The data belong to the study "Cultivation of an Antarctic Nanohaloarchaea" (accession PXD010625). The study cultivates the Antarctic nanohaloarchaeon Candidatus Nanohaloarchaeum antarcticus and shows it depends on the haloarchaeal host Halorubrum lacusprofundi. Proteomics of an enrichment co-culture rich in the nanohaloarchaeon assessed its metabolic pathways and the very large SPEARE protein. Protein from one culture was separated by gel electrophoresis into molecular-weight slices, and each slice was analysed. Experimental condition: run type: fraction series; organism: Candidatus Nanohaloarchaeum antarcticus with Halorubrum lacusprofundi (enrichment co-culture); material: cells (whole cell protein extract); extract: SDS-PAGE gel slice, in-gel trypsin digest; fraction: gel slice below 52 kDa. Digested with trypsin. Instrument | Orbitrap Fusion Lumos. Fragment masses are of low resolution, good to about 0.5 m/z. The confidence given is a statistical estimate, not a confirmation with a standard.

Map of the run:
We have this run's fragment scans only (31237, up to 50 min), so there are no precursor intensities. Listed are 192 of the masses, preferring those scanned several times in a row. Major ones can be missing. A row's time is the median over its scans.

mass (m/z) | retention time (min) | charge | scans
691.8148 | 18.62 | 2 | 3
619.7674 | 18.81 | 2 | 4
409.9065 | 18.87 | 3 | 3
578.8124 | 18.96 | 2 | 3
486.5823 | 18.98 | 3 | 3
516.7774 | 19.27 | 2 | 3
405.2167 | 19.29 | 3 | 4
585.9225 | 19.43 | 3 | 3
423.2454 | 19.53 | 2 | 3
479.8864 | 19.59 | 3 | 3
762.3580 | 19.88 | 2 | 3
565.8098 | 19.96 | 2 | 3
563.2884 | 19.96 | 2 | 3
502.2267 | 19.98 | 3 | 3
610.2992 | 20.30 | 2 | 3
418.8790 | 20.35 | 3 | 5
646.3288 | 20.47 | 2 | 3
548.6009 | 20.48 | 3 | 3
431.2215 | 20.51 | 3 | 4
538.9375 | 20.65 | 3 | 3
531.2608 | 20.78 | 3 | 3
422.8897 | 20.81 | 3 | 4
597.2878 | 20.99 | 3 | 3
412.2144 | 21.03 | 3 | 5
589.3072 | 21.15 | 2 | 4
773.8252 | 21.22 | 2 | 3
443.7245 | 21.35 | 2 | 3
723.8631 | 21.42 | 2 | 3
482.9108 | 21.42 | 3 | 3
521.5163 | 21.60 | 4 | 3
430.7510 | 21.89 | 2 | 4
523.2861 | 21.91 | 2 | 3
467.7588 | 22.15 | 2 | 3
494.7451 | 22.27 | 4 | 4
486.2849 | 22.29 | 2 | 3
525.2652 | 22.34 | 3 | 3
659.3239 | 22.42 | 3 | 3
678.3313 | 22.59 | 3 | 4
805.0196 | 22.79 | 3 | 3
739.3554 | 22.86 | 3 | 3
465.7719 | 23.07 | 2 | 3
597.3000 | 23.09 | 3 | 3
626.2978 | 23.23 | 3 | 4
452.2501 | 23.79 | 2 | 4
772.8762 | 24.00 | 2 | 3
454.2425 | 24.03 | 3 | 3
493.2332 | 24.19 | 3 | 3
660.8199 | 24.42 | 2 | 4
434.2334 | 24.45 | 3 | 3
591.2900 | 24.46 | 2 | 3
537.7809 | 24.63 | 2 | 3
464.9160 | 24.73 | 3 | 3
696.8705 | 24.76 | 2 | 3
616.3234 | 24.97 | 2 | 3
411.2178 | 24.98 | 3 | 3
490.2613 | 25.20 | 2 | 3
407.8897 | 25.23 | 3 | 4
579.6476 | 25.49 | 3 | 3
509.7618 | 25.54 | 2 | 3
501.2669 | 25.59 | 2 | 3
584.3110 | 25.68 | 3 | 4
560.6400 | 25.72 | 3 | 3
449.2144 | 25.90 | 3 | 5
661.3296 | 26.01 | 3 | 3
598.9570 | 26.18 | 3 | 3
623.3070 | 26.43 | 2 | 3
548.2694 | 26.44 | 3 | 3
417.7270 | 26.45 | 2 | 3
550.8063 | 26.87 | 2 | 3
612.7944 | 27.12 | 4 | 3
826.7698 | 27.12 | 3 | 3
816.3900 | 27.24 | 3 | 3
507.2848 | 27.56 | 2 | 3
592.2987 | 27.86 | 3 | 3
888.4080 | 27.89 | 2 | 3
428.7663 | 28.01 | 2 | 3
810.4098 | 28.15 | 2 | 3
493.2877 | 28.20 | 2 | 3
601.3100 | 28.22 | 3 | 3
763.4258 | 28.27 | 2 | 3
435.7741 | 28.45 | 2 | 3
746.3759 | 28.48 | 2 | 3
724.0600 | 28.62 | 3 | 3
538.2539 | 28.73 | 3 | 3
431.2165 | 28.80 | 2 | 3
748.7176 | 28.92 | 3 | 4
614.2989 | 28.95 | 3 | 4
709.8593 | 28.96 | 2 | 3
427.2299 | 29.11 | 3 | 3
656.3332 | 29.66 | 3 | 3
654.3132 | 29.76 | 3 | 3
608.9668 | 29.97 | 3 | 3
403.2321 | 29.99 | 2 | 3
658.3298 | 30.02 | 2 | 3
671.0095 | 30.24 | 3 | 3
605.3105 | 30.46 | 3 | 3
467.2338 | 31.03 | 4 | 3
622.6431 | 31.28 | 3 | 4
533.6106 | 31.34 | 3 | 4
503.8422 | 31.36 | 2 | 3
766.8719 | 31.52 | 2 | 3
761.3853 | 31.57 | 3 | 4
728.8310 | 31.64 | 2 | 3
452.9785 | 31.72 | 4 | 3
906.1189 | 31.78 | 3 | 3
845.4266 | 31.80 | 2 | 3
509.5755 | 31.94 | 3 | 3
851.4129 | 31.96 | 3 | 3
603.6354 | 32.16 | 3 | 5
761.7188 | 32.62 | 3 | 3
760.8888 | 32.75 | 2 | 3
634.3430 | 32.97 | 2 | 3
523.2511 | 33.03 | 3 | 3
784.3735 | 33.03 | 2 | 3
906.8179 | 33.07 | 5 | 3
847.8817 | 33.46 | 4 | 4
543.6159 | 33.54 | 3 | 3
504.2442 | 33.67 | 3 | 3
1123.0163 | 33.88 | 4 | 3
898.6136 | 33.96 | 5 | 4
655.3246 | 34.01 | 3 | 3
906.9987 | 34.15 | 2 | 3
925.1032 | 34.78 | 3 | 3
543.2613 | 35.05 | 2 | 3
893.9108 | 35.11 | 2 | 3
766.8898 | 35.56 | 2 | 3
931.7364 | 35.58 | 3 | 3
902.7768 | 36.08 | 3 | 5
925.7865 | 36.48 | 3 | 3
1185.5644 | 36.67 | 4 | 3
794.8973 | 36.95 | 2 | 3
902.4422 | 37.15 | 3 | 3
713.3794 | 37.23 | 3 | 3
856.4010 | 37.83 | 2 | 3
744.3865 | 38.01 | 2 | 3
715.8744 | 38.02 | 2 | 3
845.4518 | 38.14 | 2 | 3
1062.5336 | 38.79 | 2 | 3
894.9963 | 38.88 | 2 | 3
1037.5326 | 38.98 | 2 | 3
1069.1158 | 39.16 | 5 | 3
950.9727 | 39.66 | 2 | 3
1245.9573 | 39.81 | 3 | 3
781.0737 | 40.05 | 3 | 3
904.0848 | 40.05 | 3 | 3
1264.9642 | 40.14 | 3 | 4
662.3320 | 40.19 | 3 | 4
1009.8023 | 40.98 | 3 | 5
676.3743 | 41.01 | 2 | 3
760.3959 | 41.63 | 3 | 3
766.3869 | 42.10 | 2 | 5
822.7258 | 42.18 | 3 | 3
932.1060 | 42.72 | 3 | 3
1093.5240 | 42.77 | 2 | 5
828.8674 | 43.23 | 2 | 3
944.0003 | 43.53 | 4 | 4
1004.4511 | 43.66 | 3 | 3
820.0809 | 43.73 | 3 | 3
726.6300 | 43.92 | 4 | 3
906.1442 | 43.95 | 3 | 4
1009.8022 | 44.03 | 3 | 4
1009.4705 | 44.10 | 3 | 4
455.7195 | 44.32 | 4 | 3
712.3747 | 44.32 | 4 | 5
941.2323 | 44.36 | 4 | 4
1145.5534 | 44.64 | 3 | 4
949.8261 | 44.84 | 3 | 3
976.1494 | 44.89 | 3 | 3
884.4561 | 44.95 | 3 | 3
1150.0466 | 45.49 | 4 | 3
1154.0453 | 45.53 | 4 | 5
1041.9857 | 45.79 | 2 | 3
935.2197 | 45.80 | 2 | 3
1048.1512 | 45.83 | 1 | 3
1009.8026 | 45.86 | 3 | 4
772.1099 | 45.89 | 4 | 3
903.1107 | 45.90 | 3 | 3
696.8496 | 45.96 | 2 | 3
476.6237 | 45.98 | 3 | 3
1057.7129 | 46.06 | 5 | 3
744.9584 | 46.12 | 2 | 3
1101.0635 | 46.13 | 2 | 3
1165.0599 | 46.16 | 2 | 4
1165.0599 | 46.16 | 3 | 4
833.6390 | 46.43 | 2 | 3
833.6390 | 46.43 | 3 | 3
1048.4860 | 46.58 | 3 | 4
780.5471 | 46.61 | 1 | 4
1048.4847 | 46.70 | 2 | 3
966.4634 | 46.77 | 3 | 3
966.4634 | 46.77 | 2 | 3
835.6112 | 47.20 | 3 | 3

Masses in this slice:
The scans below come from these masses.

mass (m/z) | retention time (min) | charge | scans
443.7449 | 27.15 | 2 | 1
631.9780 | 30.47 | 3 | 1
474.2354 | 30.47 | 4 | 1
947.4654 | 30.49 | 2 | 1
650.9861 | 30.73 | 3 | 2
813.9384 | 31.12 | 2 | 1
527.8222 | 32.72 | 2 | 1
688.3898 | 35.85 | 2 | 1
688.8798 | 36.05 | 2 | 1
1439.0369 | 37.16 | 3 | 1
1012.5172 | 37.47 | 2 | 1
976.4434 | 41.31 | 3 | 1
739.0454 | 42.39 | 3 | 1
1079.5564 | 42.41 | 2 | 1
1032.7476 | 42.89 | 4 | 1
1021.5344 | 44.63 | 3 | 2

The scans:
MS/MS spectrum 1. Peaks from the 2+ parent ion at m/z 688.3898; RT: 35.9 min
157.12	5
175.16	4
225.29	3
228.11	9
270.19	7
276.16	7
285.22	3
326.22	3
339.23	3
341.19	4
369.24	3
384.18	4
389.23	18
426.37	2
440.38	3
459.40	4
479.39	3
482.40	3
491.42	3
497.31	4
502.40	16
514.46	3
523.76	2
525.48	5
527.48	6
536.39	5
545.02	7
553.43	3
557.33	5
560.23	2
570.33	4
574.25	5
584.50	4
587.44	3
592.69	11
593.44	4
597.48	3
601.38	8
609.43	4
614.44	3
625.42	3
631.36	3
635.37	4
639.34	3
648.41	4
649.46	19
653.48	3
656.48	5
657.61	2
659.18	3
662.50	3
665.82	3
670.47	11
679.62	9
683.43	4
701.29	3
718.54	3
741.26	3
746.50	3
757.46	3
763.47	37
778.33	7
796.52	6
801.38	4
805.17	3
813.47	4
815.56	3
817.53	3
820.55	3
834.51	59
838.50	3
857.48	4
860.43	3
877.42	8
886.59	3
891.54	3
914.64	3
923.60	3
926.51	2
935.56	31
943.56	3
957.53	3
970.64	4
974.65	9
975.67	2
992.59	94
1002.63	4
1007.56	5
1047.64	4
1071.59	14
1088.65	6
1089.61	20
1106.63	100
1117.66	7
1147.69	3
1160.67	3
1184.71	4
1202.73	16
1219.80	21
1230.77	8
Candidate: GVLNGTANFILTR
P(correct): 99%
Annotated peaks: 175.16 y1, 270.19 b3, 276.16 y2, 384.18 b4, 389.23 y3, 502.40 y4, 649.46 y5, 679.62 precursor-H2O(2+), 763.47 y6, 817.53 y7-NH3, 834.51 y7, 857.48 b9-NH3, 935.56 y8, 974.65 y9-H2O, 975.67 y9-H2O iso1, 992.59 y9, 1088.65 y10-H2O, 1089.61 y10-NH3, 1106.63 y10, 1184.71 b12-NH3, 1202.73 y11-NH3, 1219.80 y11

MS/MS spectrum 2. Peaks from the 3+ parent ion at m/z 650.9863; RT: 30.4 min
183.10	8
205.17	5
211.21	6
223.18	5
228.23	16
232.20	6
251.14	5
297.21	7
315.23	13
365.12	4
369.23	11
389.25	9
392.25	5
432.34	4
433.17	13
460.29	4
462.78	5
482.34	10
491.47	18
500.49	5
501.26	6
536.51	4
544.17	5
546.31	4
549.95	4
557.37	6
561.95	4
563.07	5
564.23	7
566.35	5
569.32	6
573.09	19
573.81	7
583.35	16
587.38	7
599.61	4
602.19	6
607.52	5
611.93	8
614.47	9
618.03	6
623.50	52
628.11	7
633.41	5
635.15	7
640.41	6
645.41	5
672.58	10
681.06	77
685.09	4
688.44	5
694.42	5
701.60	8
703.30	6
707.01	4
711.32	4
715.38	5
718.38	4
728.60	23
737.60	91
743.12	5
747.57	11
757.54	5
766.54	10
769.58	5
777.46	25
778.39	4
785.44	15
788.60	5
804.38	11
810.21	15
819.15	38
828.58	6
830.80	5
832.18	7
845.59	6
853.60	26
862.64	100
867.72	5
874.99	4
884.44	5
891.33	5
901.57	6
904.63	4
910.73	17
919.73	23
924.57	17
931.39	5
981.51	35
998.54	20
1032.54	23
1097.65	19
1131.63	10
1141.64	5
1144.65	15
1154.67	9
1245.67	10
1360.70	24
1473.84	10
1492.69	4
Candidate: LNSYLDTYGFH(cam)TIHGR
P(correct): 75%
Annotated peaks: 211.21 b2-NH3, 228.23 b2, 232.20 y2, 297.21 b3-H2O, 315.23 b3, 369.23 y3, 389.25 y6(2+), 460.29 b4-H2O, 462.78 y7(2+), 482.34 y4, 491.47 y8(2+), 566.35 y5-NH3, 573.09 y9(2+), 583.35 y5, 614.47 y10-H2O(2+), 623.50 y10(2+), 681.06 y11(2+), 685.09 b11(2+), 688.44 b6-H2O, 728.60 y12-H2O(2+), 737.60 y12(2+), 777.46 y6, 778.39 y6 iso1, 819.15 y13(2+), 853.60 y14-H2O(2+), 862.64 y14(2+), 910.73 y15-H2O(2+), 919.73 y15(2+), 924.57 y7, 981.51 y8, 1144.65 y9, 1245.67 y10, 1360.70 y11, 1473.84 y12

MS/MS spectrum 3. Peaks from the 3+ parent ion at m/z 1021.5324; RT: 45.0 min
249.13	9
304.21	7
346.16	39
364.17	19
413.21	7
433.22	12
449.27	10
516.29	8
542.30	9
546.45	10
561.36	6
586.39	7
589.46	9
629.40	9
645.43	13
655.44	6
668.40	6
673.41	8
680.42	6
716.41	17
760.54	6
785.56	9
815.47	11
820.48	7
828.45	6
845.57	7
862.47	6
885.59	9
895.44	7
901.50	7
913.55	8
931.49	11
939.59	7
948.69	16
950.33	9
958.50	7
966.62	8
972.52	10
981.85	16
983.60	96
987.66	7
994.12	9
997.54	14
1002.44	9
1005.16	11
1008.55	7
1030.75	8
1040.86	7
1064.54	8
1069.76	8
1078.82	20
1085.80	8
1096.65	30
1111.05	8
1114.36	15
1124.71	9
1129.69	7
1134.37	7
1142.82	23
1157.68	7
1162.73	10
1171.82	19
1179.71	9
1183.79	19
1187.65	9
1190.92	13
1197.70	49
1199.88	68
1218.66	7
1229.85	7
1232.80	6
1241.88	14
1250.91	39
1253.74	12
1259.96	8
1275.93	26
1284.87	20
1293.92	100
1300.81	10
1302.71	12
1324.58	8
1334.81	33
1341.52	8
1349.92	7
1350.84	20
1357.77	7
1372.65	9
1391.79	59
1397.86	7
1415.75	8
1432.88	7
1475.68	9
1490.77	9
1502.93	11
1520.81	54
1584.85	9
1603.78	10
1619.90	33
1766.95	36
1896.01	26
Candidate: ISYISTGGGAFLEFVEGHTLPAVAVLEER
P(correct): 99%
Annotated peaks: 304.21 y2, 346.16 b3-H2O, 364.17 b3, 433.22 y3, 449.27 a4, 546.45 y4, 645.43 y5, 716.41 y6, 815.47 y7, 939.59 y17-H2O(2+), 948.69 y17(2+), 966.62 y9-NH3, 983.60 y9, 1005.16 y18(2+), 1069.76 y19-H2O(2+), 1078.82 y19(2+), 1096.65 y10, 1114.36 y20(2+), 1124.71 b22(2+), 1142.82 y21(2+), 1179.71 y11-H2O, 1197.70 y11, 1199.88 y23(2+), 1284.87 y25-H2O(2+), 1293.92 y25(2+), 1334.81 y12, 1391.79 y13, 1475.68 y28(2+), 1520.81 y14, 1619.90 y15, 1766.95 y16, 1896.01 y17

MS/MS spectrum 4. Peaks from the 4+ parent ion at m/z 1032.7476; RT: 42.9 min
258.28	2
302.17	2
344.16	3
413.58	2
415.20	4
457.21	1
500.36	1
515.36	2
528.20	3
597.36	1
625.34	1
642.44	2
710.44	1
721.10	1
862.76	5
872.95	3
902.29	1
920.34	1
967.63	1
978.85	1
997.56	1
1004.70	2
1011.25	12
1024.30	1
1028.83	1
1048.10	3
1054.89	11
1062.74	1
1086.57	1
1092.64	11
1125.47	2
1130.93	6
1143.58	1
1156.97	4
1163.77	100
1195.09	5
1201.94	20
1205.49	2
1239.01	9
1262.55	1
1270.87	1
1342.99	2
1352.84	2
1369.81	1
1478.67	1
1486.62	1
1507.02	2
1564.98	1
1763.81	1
Candidate: LDDALNPDDEPTEFYIRDAVDAVLAGEEVEVPDRPSR
P(correct): 99%
Annotated peaks: 258.28 y4(2+), 344.16 b3, 415.20 b4, 515.36 y4, 528.20 b5, 862.76 y16(2+), 1011.25 y27(3+), 1048.10 y28-H2O(3+), 1054.89 y9, 1092.64 y29(3+), 1130.93 y30(3+), 1156.97 y31-H2O(3+), 1239.01 b22(2+) or y33(3+)

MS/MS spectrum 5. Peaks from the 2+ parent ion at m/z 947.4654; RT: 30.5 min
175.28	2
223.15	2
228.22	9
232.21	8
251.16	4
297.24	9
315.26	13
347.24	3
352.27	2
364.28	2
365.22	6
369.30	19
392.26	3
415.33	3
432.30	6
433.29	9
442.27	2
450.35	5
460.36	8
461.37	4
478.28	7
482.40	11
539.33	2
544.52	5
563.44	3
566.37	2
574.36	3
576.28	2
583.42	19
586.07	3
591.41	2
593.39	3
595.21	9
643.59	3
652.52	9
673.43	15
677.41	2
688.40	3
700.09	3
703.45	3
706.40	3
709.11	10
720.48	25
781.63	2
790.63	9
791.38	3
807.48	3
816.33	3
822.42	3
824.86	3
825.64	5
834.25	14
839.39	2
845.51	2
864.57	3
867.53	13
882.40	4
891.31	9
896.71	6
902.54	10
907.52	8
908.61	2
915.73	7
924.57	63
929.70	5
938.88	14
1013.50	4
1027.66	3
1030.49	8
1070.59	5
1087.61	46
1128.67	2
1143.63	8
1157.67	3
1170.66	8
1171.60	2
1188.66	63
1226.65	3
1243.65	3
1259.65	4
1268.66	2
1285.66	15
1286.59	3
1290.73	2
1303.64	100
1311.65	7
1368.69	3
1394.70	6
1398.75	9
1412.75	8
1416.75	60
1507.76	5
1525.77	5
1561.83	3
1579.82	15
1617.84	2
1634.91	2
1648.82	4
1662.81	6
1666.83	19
Candidate: LNSYLDTYGFHTIHGR
P(correct): 99%
Annotated peaks: 175.28 y1, 228.22 b2, 232.21 y2, 297.24 b3-H2O, 315.26 b3, 352.27 y3-NH3, 369.30 y3, 450.35 a4, 460.36 b4-H2O, 478.28 b4, 482.40 y4, 544.52 y9(2+), 563.44 a5, 566.37 y5-NH3, 574.36 b5-NH3, 583.42 y5, 591.41 b5, 595.21 y10(2+), 652.52 y11(2+), 688.40 b6-H2O, 703.45 y6-NH3, 706.40 b6, 709.11 y12(2+), 720.48 y6, 790.63 y13(2+), 807.48 b7, 834.25 y14(2+), 867.53 y7, 891.31 y15(2+), 907.52 y8-NH3, 908.61 y8-NH3 iso1, 924.57 y8, 1027.66 b9, 1070.59 y9-NH3, 1087.61 y9, 1157.67 b10-NH3, 1170.66 y10-H2O, 1188.66 y10, 1285.66 y11-H2O, 1303.64 y11, 1311.65 b11, 1394.70 b12-H2O, 1398.75 y12-H2O, 1412.75 b12, 1416.75 y12, 1507.76 b13-H2O, 1525.77 b13, 1561.83 y13-H2O, 1579.82 y13, 1634.91 a14, 1648.82 y14-H2O, 1662.81 b14, 1666.83 y14

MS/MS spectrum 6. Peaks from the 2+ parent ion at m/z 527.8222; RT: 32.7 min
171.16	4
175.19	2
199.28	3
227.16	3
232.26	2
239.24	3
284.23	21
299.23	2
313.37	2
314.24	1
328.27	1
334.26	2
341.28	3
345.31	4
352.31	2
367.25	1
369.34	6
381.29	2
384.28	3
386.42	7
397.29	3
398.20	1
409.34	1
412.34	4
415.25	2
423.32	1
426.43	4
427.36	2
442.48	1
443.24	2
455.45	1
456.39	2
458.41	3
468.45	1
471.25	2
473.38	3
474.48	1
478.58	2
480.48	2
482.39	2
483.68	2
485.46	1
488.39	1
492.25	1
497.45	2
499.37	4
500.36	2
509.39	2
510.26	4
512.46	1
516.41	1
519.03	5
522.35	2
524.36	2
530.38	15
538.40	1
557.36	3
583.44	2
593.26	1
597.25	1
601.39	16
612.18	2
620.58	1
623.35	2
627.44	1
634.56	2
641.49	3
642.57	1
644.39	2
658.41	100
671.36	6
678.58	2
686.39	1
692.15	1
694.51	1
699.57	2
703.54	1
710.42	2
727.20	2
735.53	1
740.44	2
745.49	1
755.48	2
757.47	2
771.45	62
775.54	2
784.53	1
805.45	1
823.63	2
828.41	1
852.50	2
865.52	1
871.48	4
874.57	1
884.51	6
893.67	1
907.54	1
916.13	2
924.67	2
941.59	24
Candidate: IGILGAGQLGR
P(correct): 99%
Annotated peaks: 171.16 b2, 175.19 y1, 232.26 y2, 284.23 b3, 345.31 y3, 369.34 a4, 386.42 y8(2+), 397.29 b4, 426.43 a5, 473.38 y4, 497.45 a6, 519.03 precursor-H2O(2+), 530.38 y5, 601.39 y6, 658.41 y7, 771.45 y8, 884.51 y9, 941.59 y10

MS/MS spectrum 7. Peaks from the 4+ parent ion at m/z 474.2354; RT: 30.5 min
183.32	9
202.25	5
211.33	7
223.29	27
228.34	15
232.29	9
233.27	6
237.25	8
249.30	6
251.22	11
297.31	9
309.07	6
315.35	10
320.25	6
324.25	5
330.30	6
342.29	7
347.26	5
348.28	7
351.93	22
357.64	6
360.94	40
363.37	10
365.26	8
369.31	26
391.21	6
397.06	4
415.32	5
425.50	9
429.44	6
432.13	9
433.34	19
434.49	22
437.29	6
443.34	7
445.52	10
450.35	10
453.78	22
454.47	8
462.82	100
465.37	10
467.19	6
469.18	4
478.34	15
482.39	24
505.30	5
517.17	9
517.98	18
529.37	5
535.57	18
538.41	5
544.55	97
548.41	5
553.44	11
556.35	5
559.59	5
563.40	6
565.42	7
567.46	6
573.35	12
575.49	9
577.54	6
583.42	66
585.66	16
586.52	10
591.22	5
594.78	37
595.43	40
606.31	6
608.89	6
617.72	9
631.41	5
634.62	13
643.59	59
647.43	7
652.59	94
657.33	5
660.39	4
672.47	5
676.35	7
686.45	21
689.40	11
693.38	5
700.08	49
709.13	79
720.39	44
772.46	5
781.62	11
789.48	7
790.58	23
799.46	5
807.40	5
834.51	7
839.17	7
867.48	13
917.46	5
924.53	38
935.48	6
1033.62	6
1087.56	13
Same neutral mass as scan 5, at another charge and at about the same time. Shared peaks include scan 5's y7, y8, y9, y9(2+), y10(2+), y11(2+), y12(2+) and y13(2+).
Candidate: LNSYLDTYGFHTIHGR
P(correct): 99%
Annotated peaks: 228.34 b2, 232.29 y2, 297.31 b3-H2O, 315.35 b3, 360.94 y6(2+), 363.37 y9(3+), 369.31 y3, 434.49 y7(2+), 450.35 a4, 453.78 y8-H2O(2+), 462.82 y8(2+), 465.37 y4-NH3, 478.34 b4, 482.39 y4, 544.55 y9(2+), 565.42 y5-H2O, 573.35 b5-H2O, 583.42 y5, 594.78 y10(2+), 643.59 y11-H2O(2+), 652.59 y11(2+), 689.40 b6-NH3, 700.08 y12-H2O(2+), 709.13 y12(2+), 720.39 y6, 781.62 y13-H2O(2+), 789.48 b7-H2O, 790.58 y13(2+), 807.40 b7, 867.48 y7, 924.53 y8, 1087.56 y9

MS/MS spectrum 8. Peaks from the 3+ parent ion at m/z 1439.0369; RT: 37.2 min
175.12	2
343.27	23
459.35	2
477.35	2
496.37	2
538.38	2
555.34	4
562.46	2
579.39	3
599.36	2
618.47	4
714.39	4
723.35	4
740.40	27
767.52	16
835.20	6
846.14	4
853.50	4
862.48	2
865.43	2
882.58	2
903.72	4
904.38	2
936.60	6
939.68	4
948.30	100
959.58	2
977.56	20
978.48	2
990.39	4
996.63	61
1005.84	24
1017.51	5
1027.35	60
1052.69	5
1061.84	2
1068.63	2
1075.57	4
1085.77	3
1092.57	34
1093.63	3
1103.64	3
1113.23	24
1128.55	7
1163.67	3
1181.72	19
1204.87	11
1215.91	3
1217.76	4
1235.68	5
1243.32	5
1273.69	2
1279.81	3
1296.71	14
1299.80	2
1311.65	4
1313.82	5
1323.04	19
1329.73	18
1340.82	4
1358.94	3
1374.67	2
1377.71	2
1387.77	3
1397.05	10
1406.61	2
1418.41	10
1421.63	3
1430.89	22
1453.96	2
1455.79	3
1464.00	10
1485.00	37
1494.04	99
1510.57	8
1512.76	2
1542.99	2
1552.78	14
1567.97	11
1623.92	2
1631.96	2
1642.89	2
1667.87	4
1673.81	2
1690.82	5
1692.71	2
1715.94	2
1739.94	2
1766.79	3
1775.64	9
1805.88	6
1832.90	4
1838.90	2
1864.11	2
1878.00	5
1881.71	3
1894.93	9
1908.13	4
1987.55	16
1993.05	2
Candidate: LLSYLPANNVEDPPRVEPWDDPERTDDELGDIVPDAPR
P(correct): 90%
Annotated peaks: 175.12 y1, 343.27 y3, 459.35 b4-H2O, 477.35 b4, 555.34 y5, 562.46 a5, 740.40 b7-H2O, 767.52 y7, 882.58 y8, 939.68 y9, 948.30 y17(2+), 996.63 y26(3+), 1005.84 y18(2+), 1052.69 y10, 1068.63 b10-NH3, 1085.77 b10, 1163.67 y11-H2O, 1181.72 y11, 1204.87 y21(2+), 1296.71 y12, 1311.65 b12-H2O, 1329.73 b12, 1387.77 y24-H2O(2+), 1397.05 y24(2+), 1485.00 y26-H2O(2+), 1494.04 y26(2+), 1512.76 y14, 1567.97 b27(2+), 1805.88 y32-H2O(2+), 1878.00 y17-NH3, 1894.93 y17, 1908.13 b17

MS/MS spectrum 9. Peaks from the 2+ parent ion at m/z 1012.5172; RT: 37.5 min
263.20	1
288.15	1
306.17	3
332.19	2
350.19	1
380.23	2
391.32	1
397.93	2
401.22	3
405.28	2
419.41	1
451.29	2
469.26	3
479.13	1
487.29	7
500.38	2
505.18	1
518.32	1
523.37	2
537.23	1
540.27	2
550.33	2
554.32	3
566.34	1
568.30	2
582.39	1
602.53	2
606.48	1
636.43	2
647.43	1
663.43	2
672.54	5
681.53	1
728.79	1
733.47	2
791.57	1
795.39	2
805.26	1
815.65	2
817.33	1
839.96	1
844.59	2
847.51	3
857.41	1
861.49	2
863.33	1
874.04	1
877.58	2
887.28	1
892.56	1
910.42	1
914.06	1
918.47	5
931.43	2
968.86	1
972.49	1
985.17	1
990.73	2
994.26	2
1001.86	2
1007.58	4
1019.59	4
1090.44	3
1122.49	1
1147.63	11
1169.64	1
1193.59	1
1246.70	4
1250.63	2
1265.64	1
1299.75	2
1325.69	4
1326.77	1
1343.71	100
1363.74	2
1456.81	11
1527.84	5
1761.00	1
Candidate: VYSFALPVGATANMDGAAIR
P(correct): 99%
Annotated peaks: 332.19 b3-H2O, 487.29 y5, 550.33 b5-H2O, 568.30 b5, 663.43 b6-H2O, 672.54 y14(2+), 733.47 y7, 847.51 y8, 918.47 y9, 1019.59 y10, 1090.44 y11, 1147.63 y12, 1246.70 y13, 1325.69 y14-H2O, 1343.71 y14, 1456.81 y15, 1527.84 y16

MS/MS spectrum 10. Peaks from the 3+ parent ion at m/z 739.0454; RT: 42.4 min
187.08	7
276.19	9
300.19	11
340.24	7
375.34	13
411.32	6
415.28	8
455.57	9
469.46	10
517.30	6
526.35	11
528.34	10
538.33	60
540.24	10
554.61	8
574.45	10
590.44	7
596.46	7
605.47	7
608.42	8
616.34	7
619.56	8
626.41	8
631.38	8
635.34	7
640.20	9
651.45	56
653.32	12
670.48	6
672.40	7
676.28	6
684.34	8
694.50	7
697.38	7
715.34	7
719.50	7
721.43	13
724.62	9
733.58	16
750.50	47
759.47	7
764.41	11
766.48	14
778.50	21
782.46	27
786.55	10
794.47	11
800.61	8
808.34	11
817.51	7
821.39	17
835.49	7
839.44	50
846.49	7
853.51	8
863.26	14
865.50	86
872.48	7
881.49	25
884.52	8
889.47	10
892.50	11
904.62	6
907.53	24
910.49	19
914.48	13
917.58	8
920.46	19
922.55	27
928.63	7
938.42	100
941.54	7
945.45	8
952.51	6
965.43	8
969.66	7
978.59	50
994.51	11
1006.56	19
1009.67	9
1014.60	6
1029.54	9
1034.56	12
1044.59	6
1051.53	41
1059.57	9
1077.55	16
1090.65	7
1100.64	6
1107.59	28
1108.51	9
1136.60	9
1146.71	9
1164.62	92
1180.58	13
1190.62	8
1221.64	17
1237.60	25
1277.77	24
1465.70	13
Candidate: EH(cam)TDLEGVLGELDVLYVTR
P(correct): 40%
Not ruled out: E(cam)HTDLEGVLGELDVLYVTR (confidence 35%); EHTD(cam)LEGVLGELDVLYVTR (confidence 10%)
Same sequence; the site is what is uncertain.
Annotated peaks for the leading candidate: 276.19 y2, 375.34 y3, 517.30 b9-H2O(2+), 526.35 b9(2+), 538.33 y4, 540.24 b4, 554.61 y9(2+) or b10(2+), 619.56 b11(2+), 635.34 b5-H2O, 651.45 y5, 653.32 b5, 724.62 b13-H2O(2+), 733.58 b13(2+), 750.50 y6, 764.41 b6-H2O, 821.39 b7-H2O, 839.44 b15(2+) or b7, 865.50 y7, 910.49 a8, 920.46 b8-H2O, 938.42 b8, 978.59 y8, 1034.56 y18-H2O(2+), 1051.53 b9, 1107.59 y9, 1164.62 y10, 1237.60 b11, 1277.77 y11, 1465.70 b13

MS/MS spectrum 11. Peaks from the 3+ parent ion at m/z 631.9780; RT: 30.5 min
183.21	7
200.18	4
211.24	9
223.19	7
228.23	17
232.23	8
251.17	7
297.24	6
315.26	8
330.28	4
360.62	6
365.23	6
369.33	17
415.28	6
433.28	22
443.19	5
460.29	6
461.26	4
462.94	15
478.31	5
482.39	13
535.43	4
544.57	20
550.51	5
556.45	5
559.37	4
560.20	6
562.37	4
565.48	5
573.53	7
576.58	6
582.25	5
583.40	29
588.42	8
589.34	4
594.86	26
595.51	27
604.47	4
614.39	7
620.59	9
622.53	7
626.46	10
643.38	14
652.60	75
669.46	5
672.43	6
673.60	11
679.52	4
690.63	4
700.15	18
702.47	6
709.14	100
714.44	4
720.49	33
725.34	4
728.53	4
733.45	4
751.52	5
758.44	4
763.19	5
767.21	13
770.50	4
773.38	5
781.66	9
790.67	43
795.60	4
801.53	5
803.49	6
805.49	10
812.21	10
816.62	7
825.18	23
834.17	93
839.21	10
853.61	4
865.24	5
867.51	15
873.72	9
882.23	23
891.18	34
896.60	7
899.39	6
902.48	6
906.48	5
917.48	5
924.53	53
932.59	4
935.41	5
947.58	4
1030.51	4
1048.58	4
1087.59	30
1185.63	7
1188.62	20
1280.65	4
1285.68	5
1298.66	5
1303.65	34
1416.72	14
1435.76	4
Same neutral mass as scan 7, at another charge and at about the same time. Recurring here: that scan's y8, y8(2+), y9, y9(2+), y10(2+), y11(2+), y12(2+) and y13(2+).
Candidate: LNSYLDTYGFHTIHGR
P(correct): 99%
Annotated peaks: 200.18 a2, 211.24 b2-NH3, 228.23 b2, 232.23 y2, 297.24 b3-H2O, 315.26 b3, 369.33 y3, 460.29 b4-H2O, 462.94 y8(2+), 478.31 b4, 482.39 y4, 544.57 y9(2+), 583.40 y5, 594.86 y10(2+), 643.38 y11-H2O(2+), 652.60 y11(2+), 702.47 y6-H2O, 709.14 y12(2+), 720.49 y6, 781.66 y13-H2O(2+), 790.67 y13(2+), 825.18 y14-H2O(2+), 834.17 y14(2+), 867.51 y7, 891.18 y15(2+), 906.48 y8-H2O, 924.53 y8, 1087.59 y9, 1188.62 y10, 1285.68 y11-H2O, 1303.65 y11, 1416.72 y12

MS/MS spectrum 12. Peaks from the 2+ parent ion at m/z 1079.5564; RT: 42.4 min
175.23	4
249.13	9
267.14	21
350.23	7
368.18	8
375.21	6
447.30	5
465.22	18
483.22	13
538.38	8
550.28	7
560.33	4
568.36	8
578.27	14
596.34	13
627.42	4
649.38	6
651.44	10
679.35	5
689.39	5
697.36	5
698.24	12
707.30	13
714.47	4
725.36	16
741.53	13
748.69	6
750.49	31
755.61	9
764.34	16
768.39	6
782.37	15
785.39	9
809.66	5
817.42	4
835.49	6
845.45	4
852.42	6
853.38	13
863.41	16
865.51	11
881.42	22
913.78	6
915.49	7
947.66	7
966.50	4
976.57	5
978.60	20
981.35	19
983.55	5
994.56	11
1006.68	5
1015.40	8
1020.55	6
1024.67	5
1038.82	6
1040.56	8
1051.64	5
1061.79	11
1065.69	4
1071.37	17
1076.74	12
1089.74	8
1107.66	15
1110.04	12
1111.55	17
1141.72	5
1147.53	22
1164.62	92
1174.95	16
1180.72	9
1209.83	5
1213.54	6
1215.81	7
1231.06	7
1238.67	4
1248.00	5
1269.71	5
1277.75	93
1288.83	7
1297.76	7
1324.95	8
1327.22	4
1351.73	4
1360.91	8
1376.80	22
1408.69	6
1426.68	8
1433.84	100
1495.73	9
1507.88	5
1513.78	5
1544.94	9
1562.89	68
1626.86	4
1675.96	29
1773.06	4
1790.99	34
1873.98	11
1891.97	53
Candidate: EHTDLEGVLGELDVLYVTR
P(correct): 99%
Annotated peaks: 175.23 y1, 249.13 b2-H2O, 267.14 b2, 350.23 b3-H2O, 368.18 b3, 375.21 y3, 465.22 b4-H2O, 483.22 b4, 538.38 y4, 568.36 a5, 578.27 b5-H2O, 596.34 b5, 651.44 y5, 697.36 a6, 707.30 b6-H2O, 725.36 b6, 750.49 y6, 764.34 b7-H2O, 782.37 b7, 853.38 a8, 863.41 b8-H2O, 865.51 y7, 881.42 b8, 966.50 a9, 976.57 b9-H2O, 978.60 y8, 994.56 b9, 1015.40 y18(2+), 1051.64 b10, 1071.37 precursor-NH3(2+), 1089.74 y9-H2O, 1107.66 y9, 1164.62 y10, 1180.72 b11, 1277.75 y11, 1376.80 y12, 1408.69 b13, 1433.84 y13, 1507.88 b14, 1544.94 y14-H2O, 1562.89 y14, 1675.96 y15, 1773.06 y16-H2O, 1790.99 y16, 1873.98 y17-H2O, 1891.97 y17

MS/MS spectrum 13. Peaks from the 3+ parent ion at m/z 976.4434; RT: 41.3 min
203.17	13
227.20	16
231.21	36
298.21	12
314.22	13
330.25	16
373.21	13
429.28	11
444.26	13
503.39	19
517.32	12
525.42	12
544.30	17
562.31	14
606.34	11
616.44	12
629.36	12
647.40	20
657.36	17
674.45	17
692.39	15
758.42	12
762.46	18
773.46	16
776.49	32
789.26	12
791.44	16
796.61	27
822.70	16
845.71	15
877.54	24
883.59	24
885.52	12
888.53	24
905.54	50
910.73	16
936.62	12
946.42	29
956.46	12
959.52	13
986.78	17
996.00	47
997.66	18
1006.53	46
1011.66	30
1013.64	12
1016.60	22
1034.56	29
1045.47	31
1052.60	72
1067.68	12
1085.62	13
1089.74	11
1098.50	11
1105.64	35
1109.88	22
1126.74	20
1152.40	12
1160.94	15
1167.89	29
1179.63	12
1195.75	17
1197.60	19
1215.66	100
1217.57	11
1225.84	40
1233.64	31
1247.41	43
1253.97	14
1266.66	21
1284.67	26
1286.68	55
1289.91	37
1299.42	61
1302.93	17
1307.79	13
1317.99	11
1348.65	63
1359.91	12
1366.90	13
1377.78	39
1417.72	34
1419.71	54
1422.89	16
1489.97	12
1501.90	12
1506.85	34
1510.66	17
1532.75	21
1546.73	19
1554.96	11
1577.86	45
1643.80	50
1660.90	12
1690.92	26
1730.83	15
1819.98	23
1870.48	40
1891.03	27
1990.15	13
Candidate: QGYETLVDAGYSPEMAYFEC(cam)LNELK
P(correct): 99%
Annotated peaks: 503.39 y4, 562.31 b5-NH3, 616.44 y5, 674.45 b6-H2O, 692.39 b6, 758.42 y6-H2O, 773.46 b7-H2O, 776.49 y6, 791.44 b7, 822.70 y13(2+), 888.53 b8-H2O or y7-NH3, 905.54 y7, 959.52 b9-H2O, 1006.53 a10, 1011.66 y17(2+), 1016.60 b10-H2O, 1034.56 b10, 1052.60 y8, 1067.68 b19-H2O(2+), 1179.63 b11-H2O, 1197.60 b11, 1215.66 y9, 1225.84 y21(2+), 1266.66 b12-H2O, 1284.67 b12, 1286.68 y10, 1289.91 y22(2+), 1417.72 y11, 1510.66 b14, 1546.73 y12, 1643.80 y13, 1730.83 y14

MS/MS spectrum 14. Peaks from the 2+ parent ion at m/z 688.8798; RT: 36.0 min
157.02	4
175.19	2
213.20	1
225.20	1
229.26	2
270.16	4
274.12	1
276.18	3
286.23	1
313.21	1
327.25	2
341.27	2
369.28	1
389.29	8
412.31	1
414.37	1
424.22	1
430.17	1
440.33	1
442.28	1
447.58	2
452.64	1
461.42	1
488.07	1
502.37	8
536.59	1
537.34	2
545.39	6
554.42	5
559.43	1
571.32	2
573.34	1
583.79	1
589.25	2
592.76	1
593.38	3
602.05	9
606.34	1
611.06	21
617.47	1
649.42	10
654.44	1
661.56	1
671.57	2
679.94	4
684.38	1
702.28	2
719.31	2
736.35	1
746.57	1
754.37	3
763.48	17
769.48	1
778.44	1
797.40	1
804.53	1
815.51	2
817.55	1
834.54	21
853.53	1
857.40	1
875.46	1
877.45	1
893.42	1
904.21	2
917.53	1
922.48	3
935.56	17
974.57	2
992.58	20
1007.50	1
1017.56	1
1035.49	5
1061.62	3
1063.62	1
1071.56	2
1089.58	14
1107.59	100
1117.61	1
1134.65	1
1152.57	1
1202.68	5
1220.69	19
Compared with scan 1, the neutral mass is about 0.98 Da heavier. Shared peaks include that scan's y2, y3, y4, y5, y6, y7, y8 and y9.
Candidate: GVLN(deam)GTANFILTR
P(correct): 99%
Annotated peaks: 270.16 b3, 276.18 y2, 389.29 y3, 502.37 y4, 545.39 y10-H2O(2+), 554.42 y10(2+), 602.05 y11-H2O(2+), 611.06 y11(2+), 649.42 y5, 679.94 precursor-H2O(2+), 763.48 y6, 834.54 y7, 935.56 y8, 974.57 y9-H2O, 992.58 y9, 1089.58 y10-H2O, 1107.59 y10, 1220.69 y11

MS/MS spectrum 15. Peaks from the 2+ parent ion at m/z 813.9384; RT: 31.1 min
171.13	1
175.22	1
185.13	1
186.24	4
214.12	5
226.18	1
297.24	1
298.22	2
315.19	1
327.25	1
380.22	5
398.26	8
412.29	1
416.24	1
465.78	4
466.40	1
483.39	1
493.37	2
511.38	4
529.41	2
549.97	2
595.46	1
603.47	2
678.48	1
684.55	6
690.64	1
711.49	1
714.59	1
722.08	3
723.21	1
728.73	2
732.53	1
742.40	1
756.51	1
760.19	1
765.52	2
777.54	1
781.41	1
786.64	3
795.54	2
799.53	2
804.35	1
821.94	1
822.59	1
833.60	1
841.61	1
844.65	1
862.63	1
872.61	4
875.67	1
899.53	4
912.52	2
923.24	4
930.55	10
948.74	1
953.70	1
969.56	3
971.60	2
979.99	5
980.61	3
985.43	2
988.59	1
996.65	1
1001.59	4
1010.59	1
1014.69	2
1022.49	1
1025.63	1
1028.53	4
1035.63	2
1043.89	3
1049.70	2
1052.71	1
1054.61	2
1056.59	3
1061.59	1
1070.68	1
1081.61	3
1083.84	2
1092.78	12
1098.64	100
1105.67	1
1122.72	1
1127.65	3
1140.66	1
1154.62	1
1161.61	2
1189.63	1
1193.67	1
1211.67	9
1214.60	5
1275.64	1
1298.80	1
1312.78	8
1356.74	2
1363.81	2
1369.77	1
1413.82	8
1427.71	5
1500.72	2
Candidate: NVTTLPAPTEVTVER
P(correct): 99%
Annotated peaks: 186.24 a2, 214.12 b2, 398.26 b4-H2O, 465.78 y8(2+), 511.38 b5-H2O, 930.55 y8, 1001.59 y9, 1081.61 y10-NH3, 1098.64 y10, 1211.67 y11, 1312.78 y12, 1413.82 y13

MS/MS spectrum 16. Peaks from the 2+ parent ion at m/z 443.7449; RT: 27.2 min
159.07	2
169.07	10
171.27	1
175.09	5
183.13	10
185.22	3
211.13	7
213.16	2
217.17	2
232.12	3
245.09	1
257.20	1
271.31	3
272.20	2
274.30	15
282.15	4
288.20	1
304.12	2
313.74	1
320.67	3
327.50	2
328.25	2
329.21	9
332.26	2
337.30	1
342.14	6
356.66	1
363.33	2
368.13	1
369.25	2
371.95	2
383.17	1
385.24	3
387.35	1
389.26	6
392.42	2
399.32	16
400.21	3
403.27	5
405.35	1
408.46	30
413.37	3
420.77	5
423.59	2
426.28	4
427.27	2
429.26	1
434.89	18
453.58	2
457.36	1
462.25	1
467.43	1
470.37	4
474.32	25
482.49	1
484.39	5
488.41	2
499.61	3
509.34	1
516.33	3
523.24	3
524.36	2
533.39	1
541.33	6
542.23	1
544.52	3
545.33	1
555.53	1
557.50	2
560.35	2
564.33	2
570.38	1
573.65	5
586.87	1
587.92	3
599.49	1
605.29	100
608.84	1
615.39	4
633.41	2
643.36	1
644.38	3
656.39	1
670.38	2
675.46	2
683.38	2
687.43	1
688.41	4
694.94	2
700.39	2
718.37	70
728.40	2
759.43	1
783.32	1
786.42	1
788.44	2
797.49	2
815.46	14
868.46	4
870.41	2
Candidate: APIMAEVR
P(correct): 99%
Annotated peaks: 169.07 b2, 175.09 y1, 274.30 y2, 282.15 b3, 399.32 y7-H2O(2+), 403.27 y3, 408.46 y7(2+), 413.37 b4, 434.89 precursor-H2O(2+), 474.32 y4, 484.39 b5, 605.29 y5, 718.37 y6, 797.49 y7-H2O, 815.46 y7

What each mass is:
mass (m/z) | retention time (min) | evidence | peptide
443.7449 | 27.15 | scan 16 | APIMAEVR
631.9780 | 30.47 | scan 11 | LNSYLDTYGFHTIHGR
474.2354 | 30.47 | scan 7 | LNSYLDTYGFHTIHGR
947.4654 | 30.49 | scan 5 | LNSYLDTYGFHTIHGR
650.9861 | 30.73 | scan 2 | LNSYLDTYGFH(cam)TIHGR (uncertain)
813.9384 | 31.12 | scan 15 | NVTTLPAPTEVTVER
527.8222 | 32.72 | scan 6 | IGILGAGQLGR
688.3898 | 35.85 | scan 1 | GVLNGTANFILTR
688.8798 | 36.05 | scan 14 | GVLN(deam)GTANFILTR
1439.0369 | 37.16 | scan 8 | LLSYLPANNVEDPPRVEPWDDPERTDDELGDIVPDAPR
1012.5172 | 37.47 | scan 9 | VYSFALPVGATANMDGAAIR
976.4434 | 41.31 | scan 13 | QGYETLVDAGYSPEMAYFEC(cam)LNELK
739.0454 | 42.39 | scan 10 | EH(cam)TDLEGVLGELDVLYVTR (site uncertain)
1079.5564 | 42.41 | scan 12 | EHTDLEGVLGELDVLYVTR
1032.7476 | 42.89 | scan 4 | LDDALNPDDEPTEFYIRDAVDAVLAGEEVEVPDRPSR
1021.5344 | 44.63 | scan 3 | ISYISTGGGAFLEFVEGHTLPAVAVLEER